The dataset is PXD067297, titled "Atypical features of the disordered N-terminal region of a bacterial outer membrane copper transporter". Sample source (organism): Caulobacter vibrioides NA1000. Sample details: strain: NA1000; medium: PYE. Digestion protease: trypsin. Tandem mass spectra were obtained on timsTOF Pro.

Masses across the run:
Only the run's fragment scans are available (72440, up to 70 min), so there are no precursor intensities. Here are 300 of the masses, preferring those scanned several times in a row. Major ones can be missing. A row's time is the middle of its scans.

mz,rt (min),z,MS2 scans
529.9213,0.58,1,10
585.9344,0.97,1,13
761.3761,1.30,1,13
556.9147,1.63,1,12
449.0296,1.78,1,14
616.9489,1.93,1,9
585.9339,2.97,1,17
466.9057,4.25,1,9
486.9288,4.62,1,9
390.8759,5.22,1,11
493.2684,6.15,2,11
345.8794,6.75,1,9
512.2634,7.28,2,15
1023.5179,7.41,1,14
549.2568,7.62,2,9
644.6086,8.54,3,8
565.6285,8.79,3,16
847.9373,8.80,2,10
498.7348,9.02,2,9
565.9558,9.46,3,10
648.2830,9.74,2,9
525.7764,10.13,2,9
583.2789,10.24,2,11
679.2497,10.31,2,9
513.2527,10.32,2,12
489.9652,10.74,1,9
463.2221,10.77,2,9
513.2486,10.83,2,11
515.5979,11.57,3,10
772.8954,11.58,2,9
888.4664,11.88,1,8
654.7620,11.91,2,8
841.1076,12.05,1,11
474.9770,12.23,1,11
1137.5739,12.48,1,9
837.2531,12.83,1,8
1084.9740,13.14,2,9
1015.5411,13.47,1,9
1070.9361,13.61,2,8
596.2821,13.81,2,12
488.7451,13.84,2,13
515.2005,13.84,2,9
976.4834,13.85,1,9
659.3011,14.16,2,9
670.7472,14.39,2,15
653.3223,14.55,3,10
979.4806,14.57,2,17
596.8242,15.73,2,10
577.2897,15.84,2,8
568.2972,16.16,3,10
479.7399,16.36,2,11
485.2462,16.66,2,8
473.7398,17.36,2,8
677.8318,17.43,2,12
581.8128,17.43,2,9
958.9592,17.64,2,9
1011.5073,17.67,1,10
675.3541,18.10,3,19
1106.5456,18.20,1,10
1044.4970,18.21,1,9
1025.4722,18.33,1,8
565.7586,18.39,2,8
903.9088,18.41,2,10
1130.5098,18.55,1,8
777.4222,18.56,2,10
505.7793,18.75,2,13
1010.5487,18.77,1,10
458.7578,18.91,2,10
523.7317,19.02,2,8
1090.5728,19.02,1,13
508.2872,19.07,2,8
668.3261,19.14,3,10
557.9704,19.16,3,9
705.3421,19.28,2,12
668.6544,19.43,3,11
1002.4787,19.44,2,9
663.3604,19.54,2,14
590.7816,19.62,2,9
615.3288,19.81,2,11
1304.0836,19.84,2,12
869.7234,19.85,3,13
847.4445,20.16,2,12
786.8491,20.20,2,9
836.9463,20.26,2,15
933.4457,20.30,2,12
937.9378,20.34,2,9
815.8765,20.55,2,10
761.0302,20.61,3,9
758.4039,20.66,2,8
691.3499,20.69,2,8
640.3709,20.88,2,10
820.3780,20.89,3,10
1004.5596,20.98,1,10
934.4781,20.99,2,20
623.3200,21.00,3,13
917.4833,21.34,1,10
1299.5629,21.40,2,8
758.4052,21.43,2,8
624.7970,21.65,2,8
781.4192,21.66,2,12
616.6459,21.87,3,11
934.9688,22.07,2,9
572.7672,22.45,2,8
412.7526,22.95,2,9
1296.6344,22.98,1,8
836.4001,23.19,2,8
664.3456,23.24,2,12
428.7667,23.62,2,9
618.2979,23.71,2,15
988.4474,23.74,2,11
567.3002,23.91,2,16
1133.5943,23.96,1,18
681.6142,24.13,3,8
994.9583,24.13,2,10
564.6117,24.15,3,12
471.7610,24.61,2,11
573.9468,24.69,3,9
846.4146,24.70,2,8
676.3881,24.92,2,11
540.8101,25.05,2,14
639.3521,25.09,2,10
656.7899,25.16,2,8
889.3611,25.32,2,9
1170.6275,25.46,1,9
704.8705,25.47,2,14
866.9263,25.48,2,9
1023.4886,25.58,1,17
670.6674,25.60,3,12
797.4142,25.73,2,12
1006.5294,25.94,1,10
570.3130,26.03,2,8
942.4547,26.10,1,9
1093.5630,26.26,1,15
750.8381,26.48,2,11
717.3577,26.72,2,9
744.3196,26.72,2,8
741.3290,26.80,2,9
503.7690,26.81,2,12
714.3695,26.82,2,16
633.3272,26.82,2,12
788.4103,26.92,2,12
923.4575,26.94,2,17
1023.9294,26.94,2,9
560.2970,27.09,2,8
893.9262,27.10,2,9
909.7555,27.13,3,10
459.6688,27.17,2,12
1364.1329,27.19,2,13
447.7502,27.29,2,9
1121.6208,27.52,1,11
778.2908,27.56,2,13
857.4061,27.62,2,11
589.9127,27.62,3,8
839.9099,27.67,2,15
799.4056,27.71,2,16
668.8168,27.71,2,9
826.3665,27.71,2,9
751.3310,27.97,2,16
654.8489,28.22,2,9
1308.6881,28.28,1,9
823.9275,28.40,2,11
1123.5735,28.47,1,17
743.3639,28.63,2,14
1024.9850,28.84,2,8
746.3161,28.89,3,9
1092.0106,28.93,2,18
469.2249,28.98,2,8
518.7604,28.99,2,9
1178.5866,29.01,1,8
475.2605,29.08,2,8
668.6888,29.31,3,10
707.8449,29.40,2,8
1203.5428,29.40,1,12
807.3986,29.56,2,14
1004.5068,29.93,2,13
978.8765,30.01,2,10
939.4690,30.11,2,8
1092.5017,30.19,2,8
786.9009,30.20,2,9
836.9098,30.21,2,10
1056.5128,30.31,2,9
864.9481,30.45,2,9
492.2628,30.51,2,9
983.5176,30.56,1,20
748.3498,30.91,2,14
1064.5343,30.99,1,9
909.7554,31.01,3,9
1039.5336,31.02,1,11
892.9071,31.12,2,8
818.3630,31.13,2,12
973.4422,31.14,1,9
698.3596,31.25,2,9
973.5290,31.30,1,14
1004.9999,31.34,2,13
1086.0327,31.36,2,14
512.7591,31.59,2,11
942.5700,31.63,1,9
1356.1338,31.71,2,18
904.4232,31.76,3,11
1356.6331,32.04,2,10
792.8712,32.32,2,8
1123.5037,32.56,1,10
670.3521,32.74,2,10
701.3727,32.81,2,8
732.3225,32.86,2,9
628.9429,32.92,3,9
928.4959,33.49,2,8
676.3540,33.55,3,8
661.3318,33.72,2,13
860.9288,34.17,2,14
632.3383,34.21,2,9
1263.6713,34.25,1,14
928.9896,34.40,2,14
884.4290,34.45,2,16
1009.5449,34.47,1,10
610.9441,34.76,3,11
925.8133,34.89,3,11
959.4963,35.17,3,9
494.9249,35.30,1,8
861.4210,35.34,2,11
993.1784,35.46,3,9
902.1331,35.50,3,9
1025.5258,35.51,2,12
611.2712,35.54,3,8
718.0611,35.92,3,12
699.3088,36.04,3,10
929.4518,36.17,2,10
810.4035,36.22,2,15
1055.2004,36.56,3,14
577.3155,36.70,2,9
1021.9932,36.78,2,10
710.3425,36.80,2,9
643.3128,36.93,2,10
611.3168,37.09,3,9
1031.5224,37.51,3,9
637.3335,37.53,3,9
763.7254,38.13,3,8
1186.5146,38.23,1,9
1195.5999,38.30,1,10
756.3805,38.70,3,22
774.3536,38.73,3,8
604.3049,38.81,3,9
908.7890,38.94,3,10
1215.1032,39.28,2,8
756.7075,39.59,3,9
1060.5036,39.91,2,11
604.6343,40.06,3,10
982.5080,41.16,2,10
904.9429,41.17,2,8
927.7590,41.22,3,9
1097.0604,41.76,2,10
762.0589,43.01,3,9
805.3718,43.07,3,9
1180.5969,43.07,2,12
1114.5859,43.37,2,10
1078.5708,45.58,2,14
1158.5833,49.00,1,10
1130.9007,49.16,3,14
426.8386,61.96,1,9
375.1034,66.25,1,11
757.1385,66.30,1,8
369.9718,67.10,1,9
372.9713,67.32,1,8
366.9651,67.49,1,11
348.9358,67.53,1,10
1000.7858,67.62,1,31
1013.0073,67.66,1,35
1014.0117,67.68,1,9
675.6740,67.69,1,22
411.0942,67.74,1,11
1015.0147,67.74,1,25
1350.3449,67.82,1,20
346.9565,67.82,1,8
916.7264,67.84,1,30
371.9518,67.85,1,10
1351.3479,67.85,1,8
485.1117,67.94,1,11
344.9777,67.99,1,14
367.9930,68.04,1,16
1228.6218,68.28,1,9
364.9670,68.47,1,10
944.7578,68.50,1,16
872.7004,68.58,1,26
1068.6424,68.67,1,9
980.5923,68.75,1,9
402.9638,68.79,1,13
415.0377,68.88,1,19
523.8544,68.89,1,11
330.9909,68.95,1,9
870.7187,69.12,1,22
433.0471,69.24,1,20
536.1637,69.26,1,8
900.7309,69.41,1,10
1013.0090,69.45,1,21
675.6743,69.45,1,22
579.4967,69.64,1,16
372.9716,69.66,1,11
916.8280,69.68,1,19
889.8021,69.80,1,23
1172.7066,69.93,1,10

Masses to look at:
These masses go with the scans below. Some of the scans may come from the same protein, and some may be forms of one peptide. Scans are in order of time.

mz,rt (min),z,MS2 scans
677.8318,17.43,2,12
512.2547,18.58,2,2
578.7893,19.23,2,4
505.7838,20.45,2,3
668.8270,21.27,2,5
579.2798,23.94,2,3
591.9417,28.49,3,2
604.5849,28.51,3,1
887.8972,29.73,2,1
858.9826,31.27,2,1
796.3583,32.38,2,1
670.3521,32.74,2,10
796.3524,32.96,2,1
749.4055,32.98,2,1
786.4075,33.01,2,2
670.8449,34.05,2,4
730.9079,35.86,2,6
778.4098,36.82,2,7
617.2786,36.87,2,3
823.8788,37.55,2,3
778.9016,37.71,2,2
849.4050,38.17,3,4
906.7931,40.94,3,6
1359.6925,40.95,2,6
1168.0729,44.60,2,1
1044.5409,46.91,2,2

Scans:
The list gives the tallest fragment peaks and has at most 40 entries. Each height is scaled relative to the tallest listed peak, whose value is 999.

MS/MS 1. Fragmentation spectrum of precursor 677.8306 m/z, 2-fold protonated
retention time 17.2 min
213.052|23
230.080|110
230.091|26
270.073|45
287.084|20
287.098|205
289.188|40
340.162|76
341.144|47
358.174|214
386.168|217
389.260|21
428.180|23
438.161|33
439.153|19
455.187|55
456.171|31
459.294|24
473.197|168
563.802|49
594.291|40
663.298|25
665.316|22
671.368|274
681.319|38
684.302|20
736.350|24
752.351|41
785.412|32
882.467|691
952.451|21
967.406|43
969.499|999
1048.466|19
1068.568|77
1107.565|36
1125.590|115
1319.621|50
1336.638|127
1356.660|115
Top hit: NN[Deamidated]GVSPNPDAVAAK 0.85; or N[Deamidated]NGVSPNPDAVAAK 0.10
Matched peaks (first sequence):
969.50  y(10)
882.47  y(9)
671.37  y(7)
386.17  b(4)
358.17  a(4)
287.10  b(3)
473.20  b(5)
1125.59  y(12)
230.08  b(2)
1068.57  y(11)
455.19  b(5)-H2O
270.07  b(3)-NH3
967.41  b(10)
289.19  y(3)
594.29  internal PNPDAV
1107.57  y(12)-H2O
785.41  y(8)
456.17  b(5)-NH3
459.29  y(5)
213.05  b(2)-NH3
684.30  b(7)
1048.47  b(11)-H2O

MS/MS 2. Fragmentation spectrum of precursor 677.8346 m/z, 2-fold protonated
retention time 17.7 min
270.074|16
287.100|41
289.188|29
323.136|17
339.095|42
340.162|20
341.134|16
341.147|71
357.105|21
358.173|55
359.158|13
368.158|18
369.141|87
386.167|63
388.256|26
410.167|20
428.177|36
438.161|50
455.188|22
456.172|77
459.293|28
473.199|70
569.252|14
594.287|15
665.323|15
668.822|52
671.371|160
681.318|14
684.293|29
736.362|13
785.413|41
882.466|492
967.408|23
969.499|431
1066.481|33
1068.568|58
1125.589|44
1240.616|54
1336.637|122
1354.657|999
Same precursor as scan 1 and at about the same time. Shared peaks include scan 1's y(3), y(5), y(7), y(8), y(9), y(10), y(11) and y(12).
Top hit: NN[Deamidated]GVSPNPDAVAAK 0.99
Matched peaks:
1354.66  precursor
882.47  y(9)
969.50  y(10)
671.37  y(7)
369.14  b(4)-NH3
456.17  b(5)-NH3
473.20  b(5)
386.17  b(4)
1068.57  y(11)
358.17  a(4)
1240.62  y(13)
668.82  precursor-H2O^2
1125.59  y(12)
785.41  y(8)
287.10  b(3)
1066.48  b(11)
289.19  y(3)
684.29  b(7)
459.29  y(5)
388.26  y(4)
967.41  b(10)
455.19  b(5)-H2O
368.16  b(4)-H2O
270.07  b(3)-NH3
594.29  internal PNPDAV
359.16  internal N[Deamidated]GVS

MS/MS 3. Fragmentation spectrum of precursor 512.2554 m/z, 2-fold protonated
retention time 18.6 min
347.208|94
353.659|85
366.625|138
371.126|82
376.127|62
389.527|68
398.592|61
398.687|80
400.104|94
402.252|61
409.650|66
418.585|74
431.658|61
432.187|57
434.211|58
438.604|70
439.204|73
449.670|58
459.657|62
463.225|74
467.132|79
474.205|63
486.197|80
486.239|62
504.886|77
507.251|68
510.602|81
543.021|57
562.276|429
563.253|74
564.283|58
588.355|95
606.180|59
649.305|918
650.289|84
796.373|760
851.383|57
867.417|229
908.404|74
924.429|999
Top hit: VGAFSC[Carbamidomethyl]QVR 0.99
Matched peaks:
924.43  y(8)
649.31  y(5)
796.37  y(6)
562.28  y(4)
867.42  y(7)
398.69  y(6)^2
376.13  internal SC[Carbamidomethyl]Q
402.25  y(3)
434.21  y(7)^2

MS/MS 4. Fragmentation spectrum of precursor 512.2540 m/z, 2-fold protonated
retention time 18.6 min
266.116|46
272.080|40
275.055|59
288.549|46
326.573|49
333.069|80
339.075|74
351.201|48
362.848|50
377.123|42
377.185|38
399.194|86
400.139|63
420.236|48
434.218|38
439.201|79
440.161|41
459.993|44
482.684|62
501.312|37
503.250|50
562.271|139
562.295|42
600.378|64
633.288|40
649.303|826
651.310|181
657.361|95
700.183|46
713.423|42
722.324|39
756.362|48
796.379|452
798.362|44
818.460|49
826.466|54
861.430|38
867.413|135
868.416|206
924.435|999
Same precursor as scan 3 and at about the same time. Recurring here: scan 3's y(4), y(5), y(6), y(7), y(7)^2 and y(8).
Top hit: VGAFSC[Carbamidomethyl]QVR 0.99
Matched peaks:
924.44  y(8)
649.30  y(5)
796.38  y(6)
562.27  y(4)
867.41  y(7)
503.25  precursor-H2O^2
434.22  y(7)^2

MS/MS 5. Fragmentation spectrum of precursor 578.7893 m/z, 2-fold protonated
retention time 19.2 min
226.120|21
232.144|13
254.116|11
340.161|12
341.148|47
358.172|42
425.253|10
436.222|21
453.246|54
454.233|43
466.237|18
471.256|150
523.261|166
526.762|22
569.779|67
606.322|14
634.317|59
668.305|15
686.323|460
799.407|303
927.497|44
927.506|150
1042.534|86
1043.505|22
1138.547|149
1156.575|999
Top hit: NDKLYGSFGR 0.99
Matched peaks:
1156.58  precursor
686.32  y(6)
799.41  y(7)
523.26  y(5)
927.51  y(8)
471.26  b(4)
1042.53  y(9)
569.78  precursor-H2O^2
634.32  b(5)
453.25  b(4)-H2O
341.15  b(3)-NH3
454.23  b(4)-NH3
358.17  b(3)
466.24  y(4)
668.31  y(6)-H2O
606.32  a(5)
232.14  y(2)
340.16  b(3)-H2O

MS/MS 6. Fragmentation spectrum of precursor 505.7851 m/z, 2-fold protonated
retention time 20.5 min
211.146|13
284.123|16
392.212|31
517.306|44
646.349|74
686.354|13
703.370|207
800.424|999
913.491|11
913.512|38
Top hit: PLPGETQIR 0.99
Matched peaks:
800.42  y(7)
703.37  y(6)
646.35  y(5)
517.31  y(4)
913.51  y(8)
284.12  internal PGE
211.15  b(2)
686.35  y(6)-NH3

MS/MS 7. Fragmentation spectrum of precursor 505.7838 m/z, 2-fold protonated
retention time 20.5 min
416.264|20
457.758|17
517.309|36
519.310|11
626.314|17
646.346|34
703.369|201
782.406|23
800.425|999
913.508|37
The same precursor as scan 6 and at about the same time. Recurring here: that scan's y(4), y(5), y(6), y(7) and y(8).
Top hit: PLPGETQIR 0.99
Matched peaks:
800.43  y(7)
703.37  y(6)
913.51  y(8)
517.31  y(4)
646.35  y(5)
782.41  y(7)-H2O
416.26  y(3)
626.31  internal PGETQI

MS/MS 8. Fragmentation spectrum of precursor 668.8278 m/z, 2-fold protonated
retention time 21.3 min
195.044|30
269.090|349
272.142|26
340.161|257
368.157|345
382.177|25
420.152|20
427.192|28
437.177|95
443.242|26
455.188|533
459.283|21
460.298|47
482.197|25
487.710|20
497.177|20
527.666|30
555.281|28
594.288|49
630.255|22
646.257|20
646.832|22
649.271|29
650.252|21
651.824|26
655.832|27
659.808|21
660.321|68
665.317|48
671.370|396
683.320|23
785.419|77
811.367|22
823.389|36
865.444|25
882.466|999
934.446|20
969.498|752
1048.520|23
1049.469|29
Top hit: N[Ammonia-loss]NGVSPNPDAVAAK 0.20; or NN[Ammonia-loss]GVSPNPDAVAAK 0.20; or anything else 0.60
Matched peaks (first sequence):
882.47  y(9)
969.50  y(10)
455.19  b(5)
671.37  y(7)
269.09  b(3)
368.16  b(4)
340.16  a(4)
437.18  b(5)-H2O
785.42  y(8)
660.32  precursor-NH3^2
594.29  internal PNPDAV
427.19  a(5)
865.44  y(9)-NH3
459.28  y(5)

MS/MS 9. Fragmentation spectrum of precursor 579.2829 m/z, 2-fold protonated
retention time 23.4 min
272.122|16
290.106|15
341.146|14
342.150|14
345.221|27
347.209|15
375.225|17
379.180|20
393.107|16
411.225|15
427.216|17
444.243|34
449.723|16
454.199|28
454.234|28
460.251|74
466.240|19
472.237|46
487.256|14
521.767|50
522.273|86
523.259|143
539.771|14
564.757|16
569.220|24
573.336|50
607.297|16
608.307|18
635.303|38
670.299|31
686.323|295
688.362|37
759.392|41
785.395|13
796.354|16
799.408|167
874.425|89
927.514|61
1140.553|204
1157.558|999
Compared with scan 5, this peptide measures about 0.99 Da heavier. Recurring here: that scan's y(4), y(5), y(6) and y(7). Moved by the same mass: that scan's b(4) to 472.24, b(5) to 635.30.
Top hit: N[Deamidated]DKLYGSFGR 0.99
Matched peaks:
1157.56  precursor
686.32  y(6)
799.41  y(7)
523.26  y(5)
521.77  y(9)^2
472.24  b(4)
635.30  b(5)
444.24  a(4)
454.23  b(4)-H2O
466.24  y(4)
341.15  b(3)-H2O

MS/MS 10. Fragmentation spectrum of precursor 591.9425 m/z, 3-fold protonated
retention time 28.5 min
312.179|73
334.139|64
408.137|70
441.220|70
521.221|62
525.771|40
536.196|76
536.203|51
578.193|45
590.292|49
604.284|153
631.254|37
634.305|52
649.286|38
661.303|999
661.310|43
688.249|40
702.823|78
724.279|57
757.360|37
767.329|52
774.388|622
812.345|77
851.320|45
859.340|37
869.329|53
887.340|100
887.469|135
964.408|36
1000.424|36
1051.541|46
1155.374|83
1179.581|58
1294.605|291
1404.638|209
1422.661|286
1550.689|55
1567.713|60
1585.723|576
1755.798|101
Top hit: STYQDEYILGYEHR 0.99
Matched peaks:
661.30  y(5)
774.39  y(6)
1585.72  y(12)
1294.61  y(10)
1422.66  y(11)
604.28  y(4)
887.47  y(7)
887.34  b(7)
702.82  y(11)-H2O^2
536.20  internal YQDE
312.18  y(2)
408.14  internal DEY
441.22  y(3)
334.14  b(3)-H2O
521.22  internal DEYI
1567.71  y(12)-H2O
1179.58  y(9)
724.28  b(6)
869.33  b(7)-H2O
590.29  y(9)^2
525.77  y(8)^2
757.36  y(6)-NH3
859.34  a(7)
1000.42  b(8)

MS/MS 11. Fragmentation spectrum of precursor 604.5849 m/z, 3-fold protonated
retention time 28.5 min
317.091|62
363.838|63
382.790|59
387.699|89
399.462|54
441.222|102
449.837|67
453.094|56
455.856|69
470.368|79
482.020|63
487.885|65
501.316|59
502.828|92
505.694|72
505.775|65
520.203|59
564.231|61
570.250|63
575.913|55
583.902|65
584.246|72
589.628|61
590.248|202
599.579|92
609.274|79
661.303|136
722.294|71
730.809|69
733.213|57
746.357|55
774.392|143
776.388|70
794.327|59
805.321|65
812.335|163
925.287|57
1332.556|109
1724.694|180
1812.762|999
Against scan 10, this peptide measures about 37.93 Da heavier. Shared peaks include that scan's y(3), y(5) and y(6). Shifted by that mass: scan 10's b(7) to 925.29, y(10) to 1332.56.
Top hit: STYQDEYILGYEHR, carrying a calcium ion in place of two protons (+37.947 Da) at an undetermined site 0.90
Matched peaks:
1724.69  y(13)
812.34  y(12)^2
774.39  y(6)
661.30  y(5)
1332.56  y(10)
441.22  y(3)
387.70  y(6)^2
609.27  y(9)^2
722.29  y(11)-NH3^2
730.81  y(11)^2
925.29  b(7)

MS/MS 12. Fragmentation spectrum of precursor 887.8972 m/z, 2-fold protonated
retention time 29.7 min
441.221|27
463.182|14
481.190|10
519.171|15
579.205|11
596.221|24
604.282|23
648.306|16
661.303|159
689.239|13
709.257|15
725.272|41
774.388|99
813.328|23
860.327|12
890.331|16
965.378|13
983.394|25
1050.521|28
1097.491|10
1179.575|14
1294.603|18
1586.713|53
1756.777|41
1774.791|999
Against scan 10, the neutral mass is about 0.97 Da heavier. The peaks in common include scan 10's y(3), y(4), y(5), y(6), y(9) and y(10). Moved by the same mass: scan 10's y(12) to 1586.71.
Top hit: STYQ[Deamidated]DEYILGYEHR 0.95
Matched peaks:
1774.79  precursor
661.30  y(5)
774.39  y(6)
1586.71  y(12)
725.27  b(6)
1050.52  y(8)
441.22  y(3)
983.39  b(8)-H2O
596.22  b(5)
604.28  y(4)
1294.60  y(10)
463.18  b(4)-H2O
1179.58  y(9)
481.19  b(4)

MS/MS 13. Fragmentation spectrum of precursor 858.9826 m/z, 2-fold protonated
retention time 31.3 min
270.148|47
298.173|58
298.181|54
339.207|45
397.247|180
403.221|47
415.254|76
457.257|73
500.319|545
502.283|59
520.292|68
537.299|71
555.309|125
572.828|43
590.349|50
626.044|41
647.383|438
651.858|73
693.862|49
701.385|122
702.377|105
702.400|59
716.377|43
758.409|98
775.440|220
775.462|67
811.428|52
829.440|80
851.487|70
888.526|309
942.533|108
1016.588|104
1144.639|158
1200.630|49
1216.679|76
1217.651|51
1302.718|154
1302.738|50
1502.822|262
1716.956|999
Top hit: TITVSAQQLQFPK[Carbamidomethyl]AK 0.65; or TITVSAQQLQFPKAK[Carbamidomethyl] 0.05; or anything else 0.30
Matched peaks (first sequence):
1716.96  precursor
500.32  y(4)
647.38  y(5)
888.53  y(7)
1502.82  y(13)
775.44  y(6)
397.25  b(4)-H2O
1144.64  y(9)
1302.72  y(11)
555.31  b(6)-H2O
701.39  b(7)
942.53  b(9)
1016.59  y(8)
758.41  y(6)-NH3
829.44  b(8)
415.25  b(4)
651.86  y(11)^2
502.28  b(5)
298.17  b(3)-H2O
811.43  b(8)-H2O
1217.65  b(11)
1200.63  b(11)-NH3
572.83  y(9)^2

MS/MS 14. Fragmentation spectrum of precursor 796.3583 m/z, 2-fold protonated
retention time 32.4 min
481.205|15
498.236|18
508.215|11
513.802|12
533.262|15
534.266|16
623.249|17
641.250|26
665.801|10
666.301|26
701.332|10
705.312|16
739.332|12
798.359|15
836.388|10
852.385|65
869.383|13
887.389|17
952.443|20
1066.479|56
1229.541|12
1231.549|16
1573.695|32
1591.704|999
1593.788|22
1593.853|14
Top hit: GGFTYDVFGDRN[Deamidated]DK 0.90; or GGFTYDVFGDR[Deamidated]NDK 0.05
Matched peaks (first sequence):
1591.70  precursor
852.39  y(7)
1066.48  y(9)
641.25  b(6)
623.25  b(6)-H2O
887.39  b(8)
705.31  y(6)
533.26  y(4)
869.38  b(8)-H2O
1229.54  y(10)
739.33  y(12)^2
508.22  b(5)-H2O

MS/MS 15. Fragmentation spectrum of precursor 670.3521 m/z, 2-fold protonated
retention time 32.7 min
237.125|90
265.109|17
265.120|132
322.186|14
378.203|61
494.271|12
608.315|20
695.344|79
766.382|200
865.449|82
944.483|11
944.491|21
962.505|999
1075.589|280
Top hit: TYLPVASNTAFR 0.99
Matched peaks:
962.51  y(9)
1075.59  y(10)
766.38  y(7)
265.12  b(2)
237.13  a(2)
865.45  y(8)
695.34  y(6)
378.20  b(3)
944.49  y(9)-H2O
608.32  y(5)
322.19  y(2)
494.27  y(4)

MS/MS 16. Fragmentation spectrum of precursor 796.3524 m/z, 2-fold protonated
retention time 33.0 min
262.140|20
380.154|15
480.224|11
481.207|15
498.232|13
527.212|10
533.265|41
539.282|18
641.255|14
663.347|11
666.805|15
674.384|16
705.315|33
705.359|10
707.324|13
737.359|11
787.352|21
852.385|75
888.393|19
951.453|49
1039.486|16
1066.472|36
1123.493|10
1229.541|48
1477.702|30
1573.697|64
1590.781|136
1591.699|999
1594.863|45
Same precursor as scan 14. Shared peaks include that scan's b(6), y(4), y(6), y(7), y(9) and y(10).
Top hit: GGFTYDVFGDRN[Deamidated]DK 0.90; or GGFTYDVFGDR[Deamidated]NDK 0.10
Matched peaks (first sequence):
1591.70  precursor
852.39  y(7)
951.45  y(8)
1229.54  y(10)
533.27  y(4)
1066.47  y(9)
705.32  y(6)
787.35  precursor-H2O^2
262.14  y(2)
641.26  b(6)

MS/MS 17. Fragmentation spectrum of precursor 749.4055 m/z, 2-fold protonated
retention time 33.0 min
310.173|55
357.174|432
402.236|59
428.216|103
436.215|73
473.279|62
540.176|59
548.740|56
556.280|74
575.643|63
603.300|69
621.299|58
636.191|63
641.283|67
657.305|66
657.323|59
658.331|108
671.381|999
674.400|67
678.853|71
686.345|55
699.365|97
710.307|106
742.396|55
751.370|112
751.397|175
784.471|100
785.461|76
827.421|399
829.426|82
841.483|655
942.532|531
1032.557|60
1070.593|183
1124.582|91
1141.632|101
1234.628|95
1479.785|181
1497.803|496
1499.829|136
Top hit: GALDAQTGLPTAGLGR 0.90
Matched peaks:
671.38  y(7)
841.48  y(9)
942.53  y(10)
1497.80  precursor
357.17  b(4)
827.42  b(9)
1070.59  y(11)
428.22  b(5)
1141.63  y(12)
784.47  y(8)
556.28  b(6)
473.28  y(5)
657.32  b(7)

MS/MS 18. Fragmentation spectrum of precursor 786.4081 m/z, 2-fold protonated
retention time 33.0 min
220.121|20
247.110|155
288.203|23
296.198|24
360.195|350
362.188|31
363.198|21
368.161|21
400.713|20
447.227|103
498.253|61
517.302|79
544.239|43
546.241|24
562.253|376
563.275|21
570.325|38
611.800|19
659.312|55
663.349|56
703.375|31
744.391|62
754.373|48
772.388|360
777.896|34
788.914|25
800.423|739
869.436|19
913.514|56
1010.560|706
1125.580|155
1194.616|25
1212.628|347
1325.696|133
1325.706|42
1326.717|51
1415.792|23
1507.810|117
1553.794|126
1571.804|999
Relative to scan 6, the neutral mass is about 561.25 Da heavier. Shared peaks include scan 6's y(4), y(6), y(7) and y(8). Shifted by that mass: scan 6's b(2) to 772.39 (b(7) here).
Top hit: M[Oxidation]VLSDPLPGETQIR 0.99
Matched peaks:
1571.80  precursor
800.42  y(7)
1010.56  y(9)
562.25  b(5)
772.39  b(7)
360.20  b(3)
1212.63  y(11)
247.11  b(2)
1125.58  y(10)
447.23  b(4)
517.30  y(4)
744.39  a(7)
498.25  b(5)-CH4SO
663.35  y(12)^2
913.51  y(8)
659.31  b(6)
1326.72  y(12)+i
754.37  b(7)-H2O
544.24  b(5)-H2O
1325.71  y(12)
777.90  precursor-NH3^2
703.38  y(6)
1194.62  y(11)-H2O
296.20  b(3)-CH4SO
288.20  y(2)
400.71  y(7)^2
869.44  b(8)

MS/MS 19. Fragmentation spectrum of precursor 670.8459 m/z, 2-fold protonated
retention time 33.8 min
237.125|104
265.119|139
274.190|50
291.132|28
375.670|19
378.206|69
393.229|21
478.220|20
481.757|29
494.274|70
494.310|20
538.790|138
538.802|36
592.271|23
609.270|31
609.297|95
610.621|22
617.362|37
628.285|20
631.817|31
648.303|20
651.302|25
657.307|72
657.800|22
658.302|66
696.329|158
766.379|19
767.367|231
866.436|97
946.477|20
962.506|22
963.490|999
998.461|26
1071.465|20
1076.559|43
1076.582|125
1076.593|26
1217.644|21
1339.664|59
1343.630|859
Compared with scan 15, this peptide measures about 0.99 Da heavier. Shared peaks include that scan's b(2), b(3) and y(4). Shifted by that mass: scan 15's y(5) to 609.30, y(6) to 696.33, y(7) to 767.37, y(8) to 866.44, y(9) to 963.49.
Top hit: TYLPVASN[Deamidated]TAFR 0.99
Matched peaks:
963.49  y(9)
767.37  y(7)
696.33  y(6)
265.12  b(2)
538.79  y(10)^2
1076.58  y(10)
237.13  a(2)
866.44  y(8)
609.30  y(5)
494.27  y(4)
378.21  b(3)
592.27  y(5)-NH3
393.23  y(3)
946.48  y(9)-NH3
375.67  y(7)-NH3^2

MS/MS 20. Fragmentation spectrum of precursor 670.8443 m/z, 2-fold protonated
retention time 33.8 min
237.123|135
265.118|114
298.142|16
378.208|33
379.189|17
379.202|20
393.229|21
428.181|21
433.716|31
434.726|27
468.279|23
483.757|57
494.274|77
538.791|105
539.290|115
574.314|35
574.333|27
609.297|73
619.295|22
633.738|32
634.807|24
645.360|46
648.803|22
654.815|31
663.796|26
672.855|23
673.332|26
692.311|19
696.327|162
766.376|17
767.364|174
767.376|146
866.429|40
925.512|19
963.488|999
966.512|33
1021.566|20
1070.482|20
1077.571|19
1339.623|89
Same precursor as scan 19 and at about the same time. Recurring here: scan 19's y(3), y(4), y(5), y(6), y(7), y(8), y(9) and y(10)^2.
Top hit: TYLPVASN[Deamidated]TAFR 0.99
Matched peaks:
963.49  y(9)
767.36  y(7)
696.33  y(6)
237.12  a(2)
539.29  y(10)^2+i
265.12  b(2)
538.79  y(10)^2
494.27  y(4)
609.30  y(5)
645.36  b(6)
866.43  y(8)
574.31  b(5)
378.21  b(3)
433.72  y(8)^2
393.23  y(3)

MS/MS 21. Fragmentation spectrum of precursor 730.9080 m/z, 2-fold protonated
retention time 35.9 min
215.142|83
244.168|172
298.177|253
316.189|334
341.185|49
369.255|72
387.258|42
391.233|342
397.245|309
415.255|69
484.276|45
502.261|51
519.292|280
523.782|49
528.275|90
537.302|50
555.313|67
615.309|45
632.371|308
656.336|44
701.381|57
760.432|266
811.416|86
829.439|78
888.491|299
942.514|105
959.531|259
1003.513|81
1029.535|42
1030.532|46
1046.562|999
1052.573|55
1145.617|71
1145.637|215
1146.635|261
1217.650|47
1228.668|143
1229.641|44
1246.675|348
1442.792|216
Top hit: TITVSAQQLQFPK 0.99
Matched peaks:
1046.56  y(9)
1246.68  y(11)
391.23  y(3)
316.19  b(3)
397.25  b(4)-H2O
632.37  y(5)
888.49  y(7)
519.29  y(4)
760.43  y(6)
1146.64  y(10)+i
959.53  y(8)
298.18  b(3)-H2O
1145.64  y(10)
244.17  y(2)
1228.67  y(11)-H2O
942.51  b(9)
215.14  b(2)
829.44  b(8)
415.26  b(4)
555.31  b(6)-H2O
701.38  b(7)
1052.57  b(10)-H2O
502.26  y(4)-NH3
523.78  y(9)^2
1217.65  b(11)
1030.53  y(9)-NH3+i
484.28  b(5)-H2O
1229.64  y(11)-NH3
387.26  a(4)
1029.54  y(9)-NH3

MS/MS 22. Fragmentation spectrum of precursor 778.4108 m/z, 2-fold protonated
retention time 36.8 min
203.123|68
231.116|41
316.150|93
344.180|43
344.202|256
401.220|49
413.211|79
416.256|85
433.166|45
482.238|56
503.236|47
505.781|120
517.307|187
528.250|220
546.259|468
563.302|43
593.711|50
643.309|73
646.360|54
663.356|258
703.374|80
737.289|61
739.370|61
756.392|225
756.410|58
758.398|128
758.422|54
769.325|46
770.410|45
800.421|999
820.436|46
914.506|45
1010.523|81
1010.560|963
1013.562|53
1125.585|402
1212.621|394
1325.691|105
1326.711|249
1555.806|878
Compared with scan 18, this peptide measures about 15.99 Da lighter. Shared peaks include that scan's y(4), y(6), y(7), y(9), y(10), y(11), y(12) and y(12)^2. Moved by the same mass: that scan's b(2) to 231.12, b(3) to 344.20, b(5) to 546.26, b(6) to 643.31, b(7) to 756.39.
Top hit: MVLSDPLPGETQIR 0.99
Matched peaks:
800.42  y(7)
1010.56  y(9)
1555.81  precursor
546.26  b(5)
1125.59  y(10)
1212.62  y(11)
663.36  y(12)^2
344.20  b(3)
756.39  b(7)
528.25  b(5)-H2O
517.31  y(4)
505.78  y(9)^2
1325.69  y(12)
316.15  internal LSD
416.26  y(3)
703.37  y(6)
643.31  b(6)
203.12  a(2)
646.36  y(5)
563.30  y(10)^2
231.12  b(2)

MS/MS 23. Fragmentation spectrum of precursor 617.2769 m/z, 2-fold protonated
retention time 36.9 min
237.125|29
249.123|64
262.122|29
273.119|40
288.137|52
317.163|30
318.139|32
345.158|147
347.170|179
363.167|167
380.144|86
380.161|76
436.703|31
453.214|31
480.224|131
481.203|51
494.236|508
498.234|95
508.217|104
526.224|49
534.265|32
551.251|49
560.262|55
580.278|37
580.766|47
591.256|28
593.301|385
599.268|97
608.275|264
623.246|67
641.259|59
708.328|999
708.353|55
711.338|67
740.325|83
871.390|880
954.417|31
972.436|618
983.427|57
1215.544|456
Compared with scan 16, the neutral mass is about 358.15 Da lighter. Recurring here: that scan's b(6). Shifted by that mass: scan 16's y(6) to 347.17 (y(3) here), y(7) to 494.24 (y(4) here), y(8) to 593.30 (y(5) here), y(9) to 708.33 (y(6) here), y(10) to 871.39 (y(7) here).
Top hit: GGFTYDVFGDR 0.99
Matched peaks:
708.33  y(6)
871.39  y(7)
972.44  y(8)
494.24  y(4)
593.30  y(5)
608.28  precursor-H2O^2
347.17  y(3)
363.17  b(4)
345.16  b(4)-H2O
508.22  b(5)-H2O
498.23  a(5)
380.14  internal TYD
740.33  b(7)
623.25  b(6)-H2O
249.12  internal FT
641.26  b(6)
560.26  y(9)^2
526.22  b(5)
551.25  y(9)-H2O^2
273.12  y(2)-NH3
954.42  y(8)-H2O
262.12  b(3)

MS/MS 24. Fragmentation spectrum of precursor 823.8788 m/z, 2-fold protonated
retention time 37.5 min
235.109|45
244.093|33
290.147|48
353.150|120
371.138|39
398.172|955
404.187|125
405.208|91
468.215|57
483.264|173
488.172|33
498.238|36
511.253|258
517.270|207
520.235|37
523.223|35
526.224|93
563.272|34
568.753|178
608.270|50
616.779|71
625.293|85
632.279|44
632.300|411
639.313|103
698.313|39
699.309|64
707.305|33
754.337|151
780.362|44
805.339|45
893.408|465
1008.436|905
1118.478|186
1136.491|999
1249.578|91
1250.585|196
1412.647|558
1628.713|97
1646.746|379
Top hit: AYYIQDAW[Trp->Kynurenin]DLNDR 0.90
Matched peaks:
1136.49  y(9)
398.17  b(3)
1008.44  y(8)
1412.65  y(11)
893.41  y(7)
632.30  y(5)
1646.75  precursor
511.25  b(4)
517.27  y(4)
1118.48  y(9)-H2O
568.75  y(9)^2
754.34  b(6)
404.19  y(3)
639.31  b(5)
1249.58  y(10)
625.29  y(10)^2
616.78  y(10)-NH3^2
290.15  y(2)
235.11  b(2)
805.34  y(6)-NH3
698.31  y(11)-NH3^2
520.24  internal YIQD
244.09  internal QD

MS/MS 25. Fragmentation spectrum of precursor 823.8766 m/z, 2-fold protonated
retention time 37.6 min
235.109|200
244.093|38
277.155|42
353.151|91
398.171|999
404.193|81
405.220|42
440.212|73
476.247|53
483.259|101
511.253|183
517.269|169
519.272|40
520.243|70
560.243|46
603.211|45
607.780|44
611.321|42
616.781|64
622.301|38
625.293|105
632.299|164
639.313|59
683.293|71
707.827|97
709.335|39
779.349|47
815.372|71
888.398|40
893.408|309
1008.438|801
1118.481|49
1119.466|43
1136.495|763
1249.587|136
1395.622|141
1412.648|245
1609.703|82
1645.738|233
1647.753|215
Same precursor as scan 24 and at about the same time. The peaks in common include scan 24's y(4), y(5), y(7), y(8), y(9), y(10), y(10)^2 and y(11).
Top hit: AYYIQDAW[Trp->Kynurenin]DLNDR 0.90
Matched peaks:
398.17  b(3)
1008.44  y(8)
1136.50  y(9)
893.41  y(7)
1412.65  y(11)
235.11  b(2)
511.25  b(4)
517.27  y(4)
632.30  y(5)
1395.62  y(11)-NH3
1249.59  y(10)
625.29  y(10)^2
483.26  a(4)
404.19  y(3)
815.37  precursor-NH3^2
520.24  internal YIQD
616.78  y(10)-NH3^2
639.31  b(5)
1118.48  y(9)-H2O
779.35  y(12)-H2O^2
560.24  y(9)-NH3^2
1119.47  y(9)-NH3
277.16  internal YI
611.32  a(5)
244.09  internal QD

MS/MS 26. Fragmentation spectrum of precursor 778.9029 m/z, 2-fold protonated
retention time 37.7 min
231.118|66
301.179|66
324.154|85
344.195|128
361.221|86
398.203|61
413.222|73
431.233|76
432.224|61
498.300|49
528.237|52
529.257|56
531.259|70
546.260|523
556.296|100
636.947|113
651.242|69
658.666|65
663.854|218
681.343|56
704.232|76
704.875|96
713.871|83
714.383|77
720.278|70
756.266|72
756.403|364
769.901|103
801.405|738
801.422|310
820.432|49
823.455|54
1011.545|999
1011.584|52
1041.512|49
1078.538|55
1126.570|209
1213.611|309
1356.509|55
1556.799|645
Relative to scan 22, this peptide measures about 0.98 Da heavier. Recurring here: that scan's b(2), b(3), b(5) and b(7). Moved by the same mass, divided by the ion's charge: scan 22's y(7) to 801.41, y(9) to 1011.55, y(10) to 1126.57, y(11) to 1213.61, y(12)^2 to 663.85.
Top hit: MVLSDPLPGETQ[Deamidated]IR 0.80; or anything else 0.20
Matched peaks:
1011.55  y(9)
801.41  y(7)
1556.80  precursor
546.26  b(5)
756.40  b(7)
1213.61  y(11)
663.85  y(12)^2
1126.57  y(10)
344.20  b(3)
769.90  precursor-H2O^2
704.88  y(13)-NH3^2
431.23  b(4)
413.22  b(4)-H2O
231.12  b(2)

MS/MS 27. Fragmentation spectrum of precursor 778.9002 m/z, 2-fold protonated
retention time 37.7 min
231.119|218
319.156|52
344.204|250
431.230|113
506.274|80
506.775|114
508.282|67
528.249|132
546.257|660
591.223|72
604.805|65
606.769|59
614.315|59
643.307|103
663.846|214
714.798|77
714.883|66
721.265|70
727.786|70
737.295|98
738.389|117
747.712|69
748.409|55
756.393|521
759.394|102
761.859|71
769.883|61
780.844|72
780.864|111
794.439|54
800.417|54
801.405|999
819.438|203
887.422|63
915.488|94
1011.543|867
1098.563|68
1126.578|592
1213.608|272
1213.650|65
Relative to scan 22, the neutral mass is about 0.98 Da heavier. Recurring here: that scan's b(2), b(3), b(5), b(6) and b(7). Moved by the same mass, divided by the ion's charge: that scan's y(7) to 801.41, y(9) to 1011.54, y(9)^2 to 506.27, y(10) to 1126.58, y(11) to 1213.61.
Top hit: MVLSDPLPGETQ[Deamidated]IR 0.80; or anything else 0.20
Matched peaks:
801.41  y(7)
1011.54  y(9)
546.26  b(5)
1126.58  y(10)
756.39  b(7)
1213.61  y(11)
344.20  b(3)
231.12  b(2)
663.85  y(12)^2
528.25  b(5)-H2O
738.39  b(7)-H2O
431.23  b(4)
643.31  b(6)
506.27  y(9)^2
769.88  precursor-H2O^2

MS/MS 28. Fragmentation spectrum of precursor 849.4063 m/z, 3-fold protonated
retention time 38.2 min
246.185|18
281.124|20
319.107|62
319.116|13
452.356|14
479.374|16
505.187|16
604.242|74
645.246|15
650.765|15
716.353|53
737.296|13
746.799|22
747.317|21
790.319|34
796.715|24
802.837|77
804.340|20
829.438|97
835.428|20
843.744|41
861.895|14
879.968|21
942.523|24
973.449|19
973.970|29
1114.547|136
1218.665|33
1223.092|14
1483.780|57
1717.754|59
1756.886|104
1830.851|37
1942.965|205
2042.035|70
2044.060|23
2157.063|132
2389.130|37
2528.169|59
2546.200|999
Top hit: TGC[Carbamidomethyl]ADVWSGEHQYLIINPGSDVK 0.99
Matched peaks:
2546.20  precursor
1942.97  y(17)
1114.55  y(20)^2
2157.06  y(19)
1756.89  y(16)
829.44  y(8)
802.84  b(14)^2
604.24  b(6)
2042.04  y(18)
319.11  b(3)
1717.75  b(15)
1483.78  y(13)
716.35  y(7)
843.74  precursor-NH3^3
1830.85  b(16)
790.32  b(7)
1218.67  y(11)
796.72  y(21)^3
942.52  y(9)
835.43  y(15)^2
246.19  y(2)
1223.09  y(22)^2
737.30  b(13)-H2O^2

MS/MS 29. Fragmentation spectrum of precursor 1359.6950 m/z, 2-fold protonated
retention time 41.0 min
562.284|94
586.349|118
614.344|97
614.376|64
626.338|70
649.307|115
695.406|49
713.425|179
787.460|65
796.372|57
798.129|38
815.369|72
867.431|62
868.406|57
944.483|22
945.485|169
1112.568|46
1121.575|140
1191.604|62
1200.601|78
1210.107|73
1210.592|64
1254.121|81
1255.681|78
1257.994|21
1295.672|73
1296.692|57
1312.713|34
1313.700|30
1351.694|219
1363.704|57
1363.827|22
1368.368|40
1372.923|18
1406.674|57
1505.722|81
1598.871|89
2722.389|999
Compared with scan 3, the neutral mass is about 1694.88 Da heavier. Shared peaks include scan 3's y(4), y(5), y(6) and y(7).
Top hit: LVSGGSLVAC[Carbamidomethyl]PATVGSAAPVGAFSC[Carbamidomethyl]QVR 0.90
Matched peaks:
1351.69  b(15)-H2O
713.43  b(8)
649.31  y(5)
614.34  b(7)
562.28  y(4)
1210.11  y(25)^2
867.43  y(7)
1191.60  y(11)
796.37  y(6)
1406.67  y(14)
695.41  b(8)-H2O
1112.57  b(12)
1312.71  b(14)
944.48  b(10)

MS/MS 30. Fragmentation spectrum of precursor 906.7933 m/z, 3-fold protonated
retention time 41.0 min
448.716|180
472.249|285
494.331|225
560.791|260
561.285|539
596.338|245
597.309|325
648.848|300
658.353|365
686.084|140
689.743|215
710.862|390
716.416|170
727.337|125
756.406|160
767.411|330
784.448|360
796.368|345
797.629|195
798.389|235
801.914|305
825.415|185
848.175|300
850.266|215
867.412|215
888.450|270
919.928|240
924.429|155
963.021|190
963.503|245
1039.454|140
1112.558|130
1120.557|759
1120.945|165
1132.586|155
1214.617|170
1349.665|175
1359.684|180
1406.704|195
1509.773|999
The same neutral mass as scan 29, at another charge and at about the same time. Recurring here: that scan's b(12), y(6), y(7) and y(14).
Top hit: LVSGGSLVAC[Carbamidomethyl]PATVGSAAPVGAFSC[Carbamidomethyl]QVR 0.90
Matched peaks:
1509.77  b(17)-H2O
1120.56  y(10)
784.45  b(9)
796.37  y(6)
560.79  y(10)^2
596.34  b(7)-H2O
867.41  y(7)
1406.70  y(14)
1359.68  precursor^2
1349.67  y(13)
924.43  y(8)
1112.56  b(12)

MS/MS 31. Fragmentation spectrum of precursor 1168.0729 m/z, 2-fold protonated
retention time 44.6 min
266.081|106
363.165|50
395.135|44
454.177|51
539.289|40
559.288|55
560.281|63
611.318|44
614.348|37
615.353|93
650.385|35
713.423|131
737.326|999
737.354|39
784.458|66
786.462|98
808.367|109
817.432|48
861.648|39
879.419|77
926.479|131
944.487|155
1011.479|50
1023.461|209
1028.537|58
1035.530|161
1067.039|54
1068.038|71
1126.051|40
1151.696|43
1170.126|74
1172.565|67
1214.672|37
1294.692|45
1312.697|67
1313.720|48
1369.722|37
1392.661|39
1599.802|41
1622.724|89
Compared with scan 30, the neutral mass is about 383.23 Da lighter. The peaks in common include that scan's b(9). Shifted by that mass: that scan's y(10) to 737.33 (y(7) here), y(14) to 1023.46 (y(11) here).
Top hit: LVSGGSLVAC[Carbamidomethyl]PATVGSAAPVGAFSC[Carbamidomethyl] 0.90
Matched peaks:
737.33  y(7)
1023.46  y(11)
944.49  b(10)
713.42  b(8)
926.48  b(10)-H2O
808.37  y(8)
266.08  y(2)
1622.72  y(17)
879.42  y(9)
1312.70  b(14)
784.46  b(9)
559.29  internal PVGAFS
363.17  internal GAFS
1294.69  b(14)-H2O
395.14  y(3)-H2O
614.35  b(7)
1369.72  b(15)

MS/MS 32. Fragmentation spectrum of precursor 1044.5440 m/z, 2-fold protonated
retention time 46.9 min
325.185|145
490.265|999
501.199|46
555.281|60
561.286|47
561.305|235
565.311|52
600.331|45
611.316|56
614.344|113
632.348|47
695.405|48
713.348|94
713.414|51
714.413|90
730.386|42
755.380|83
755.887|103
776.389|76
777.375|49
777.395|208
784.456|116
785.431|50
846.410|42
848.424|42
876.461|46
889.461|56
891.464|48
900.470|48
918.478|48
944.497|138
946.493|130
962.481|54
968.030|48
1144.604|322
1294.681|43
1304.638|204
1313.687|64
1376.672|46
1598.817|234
Against scan 31, the neutral mass is about 247.06 Da lighter. The peaks in common include that scan's b(7), b(8), b(9) and b(10). Moved by the same mass: scan 31's y(7) to 490.27 (y(5) here), y(8) to 561.31 (y(6) here), y(9) to 632.35 (y(7) here), y(11) to 776.39 (y(9) here).
Top hit: LVSGGSLVAC[Carbamidomethyl]PATVGSAAPVGAF 0.90
Matched peaks:
490.27  y(5)
1144.60  y(13)
561.31  y(6)
1598.82  b(18)
1304.64  y(14)
325.19  internal APVG
944.50  b(10)
784.46  b(9)
614.34  b(7)
776.39  y(9)
713.41  b(8)
695.41  b(8)-H2O
632.35  y(7)
1294.68  b(14)-H2O

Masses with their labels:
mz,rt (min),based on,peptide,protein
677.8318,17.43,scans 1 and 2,NN[Deamidated]GVSPNPDAVAAK,OAR protein (A0A0H3C6X0)
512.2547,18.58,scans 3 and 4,VGAFSC[Carbamidomethyl]QVR,OAR protein (A0A0H3C6X0)
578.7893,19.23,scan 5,NDKLYGSFGR,OAR protein (A0A0H3C6X0)
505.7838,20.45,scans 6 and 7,PLPGETQIR,OAR protein (A0A0H3C6X0)
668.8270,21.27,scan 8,N[Ammonia-loss]NGVSPNPDAVAAK (only a guess),"OAR protein (A0A0H3C6X0), if the peptide is right"
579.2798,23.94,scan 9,N[Deamidated]DKLYGSFGR,OAR protein (A0A0H3C6X0)
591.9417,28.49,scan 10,STYQDEYILGYEHR,OAR protein (A0A0H3C6X0)
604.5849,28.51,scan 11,STYQDEYILGYEHR with a calcium ion in place of two protons (+37.947 Da); the site is not settled,OAR protein (A0A0H3C6X0)
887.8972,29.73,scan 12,STYQ[Deamidated]DEYILGYEHR,OAR protein (A0A0H3C6X0)
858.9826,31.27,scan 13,TITVSAQQLQFPK[Carbamidomethyl]AK (uncertain),"OAR protein (A0A0H3C6X0), if the peptide is right"
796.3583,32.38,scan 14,GGFTYDVFGDRN[Deamidated]DK (site uncertain),OAR protein (A0A0H3C6X0)
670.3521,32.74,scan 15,TYLPVASNTAFR,OAR protein (A0A0H3C6X0)
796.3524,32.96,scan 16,GGFTYDVFGDRN[Deamidated]DK (site uncertain),OAR protein (A0A0H3C6X0)
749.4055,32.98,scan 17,GALDAQTGLPTAGLGR,OAR protein (A0A0H3C6X0)
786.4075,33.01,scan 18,M[Oxidation]VLSDPLPGETQIR,OAR protein (A0A0H3C6X0)
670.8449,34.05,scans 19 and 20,TYLPVASN[Deamidated]TAFR,OAR protein (A0A0H3C6X0)
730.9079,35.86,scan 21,TITVSAQQLQFPK,OAR protein (A0A0H3C6X0)
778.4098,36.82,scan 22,MVLSDPLPGETQIR,OAR protein (A0A0H3C6X0)
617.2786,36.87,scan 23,GGFTYDVFGDR,OAR protein (A0A0H3C6X0)
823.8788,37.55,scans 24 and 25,AYYIQDAW[Trp->Kynurenin]DLNDR,OAR protein (A0A0H3C6X0)
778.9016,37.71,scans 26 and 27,MVLSDPLPGETQ[Deamidated]IR (uncertain),"OAR protein (A0A0H3C6X0), if the peptide is right"
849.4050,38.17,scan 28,TGC[Carbamidomethyl]ADVWSGEHQYLIINPGSDVK,OAR protein (A0A0H3C6X0)
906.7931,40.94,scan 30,LVSGGSLVAC[Carbamidomethyl]PATVGSAAPVGAFSC[Carbamidomethyl]QVR,OAR protein (A0A0H3C6X0)
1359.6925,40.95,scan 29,LVSGGSLVAC[Carbamidomethyl]PATVGSAAPVGAFSC[Carbamidomethyl]QVR,OAR protein (A0A0H3C6X0)
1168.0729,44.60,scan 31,LVSGGSLVAC[Carbamidomethyl]PATVGSAAPVGAFSC[Carbamidomethyl],OAR protein (A0A0H3C6X0)
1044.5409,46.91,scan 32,LVSGGSLVAC[Carbamidomethyl]PATVGSAAPVGAF,OAR protein (A0A0H3C6X0)

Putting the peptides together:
- Scans 1, 2, 3, 4, 5, 6, 7, 9, 10, 11, 12, 14, 15, 16, 17, 18, 19, 20, 21, 22, 23, 24, 25, 28, 29, 30, 31 and 32: 16 peptides of OAR protein (CCNA_00974, A0A0H3C6X0). These scans cover residues 553-565, 598-630, 652-709, 713-726 and 772-821 of its 1055 residues. Scans 8, 13, 26 and 27 may belong here too.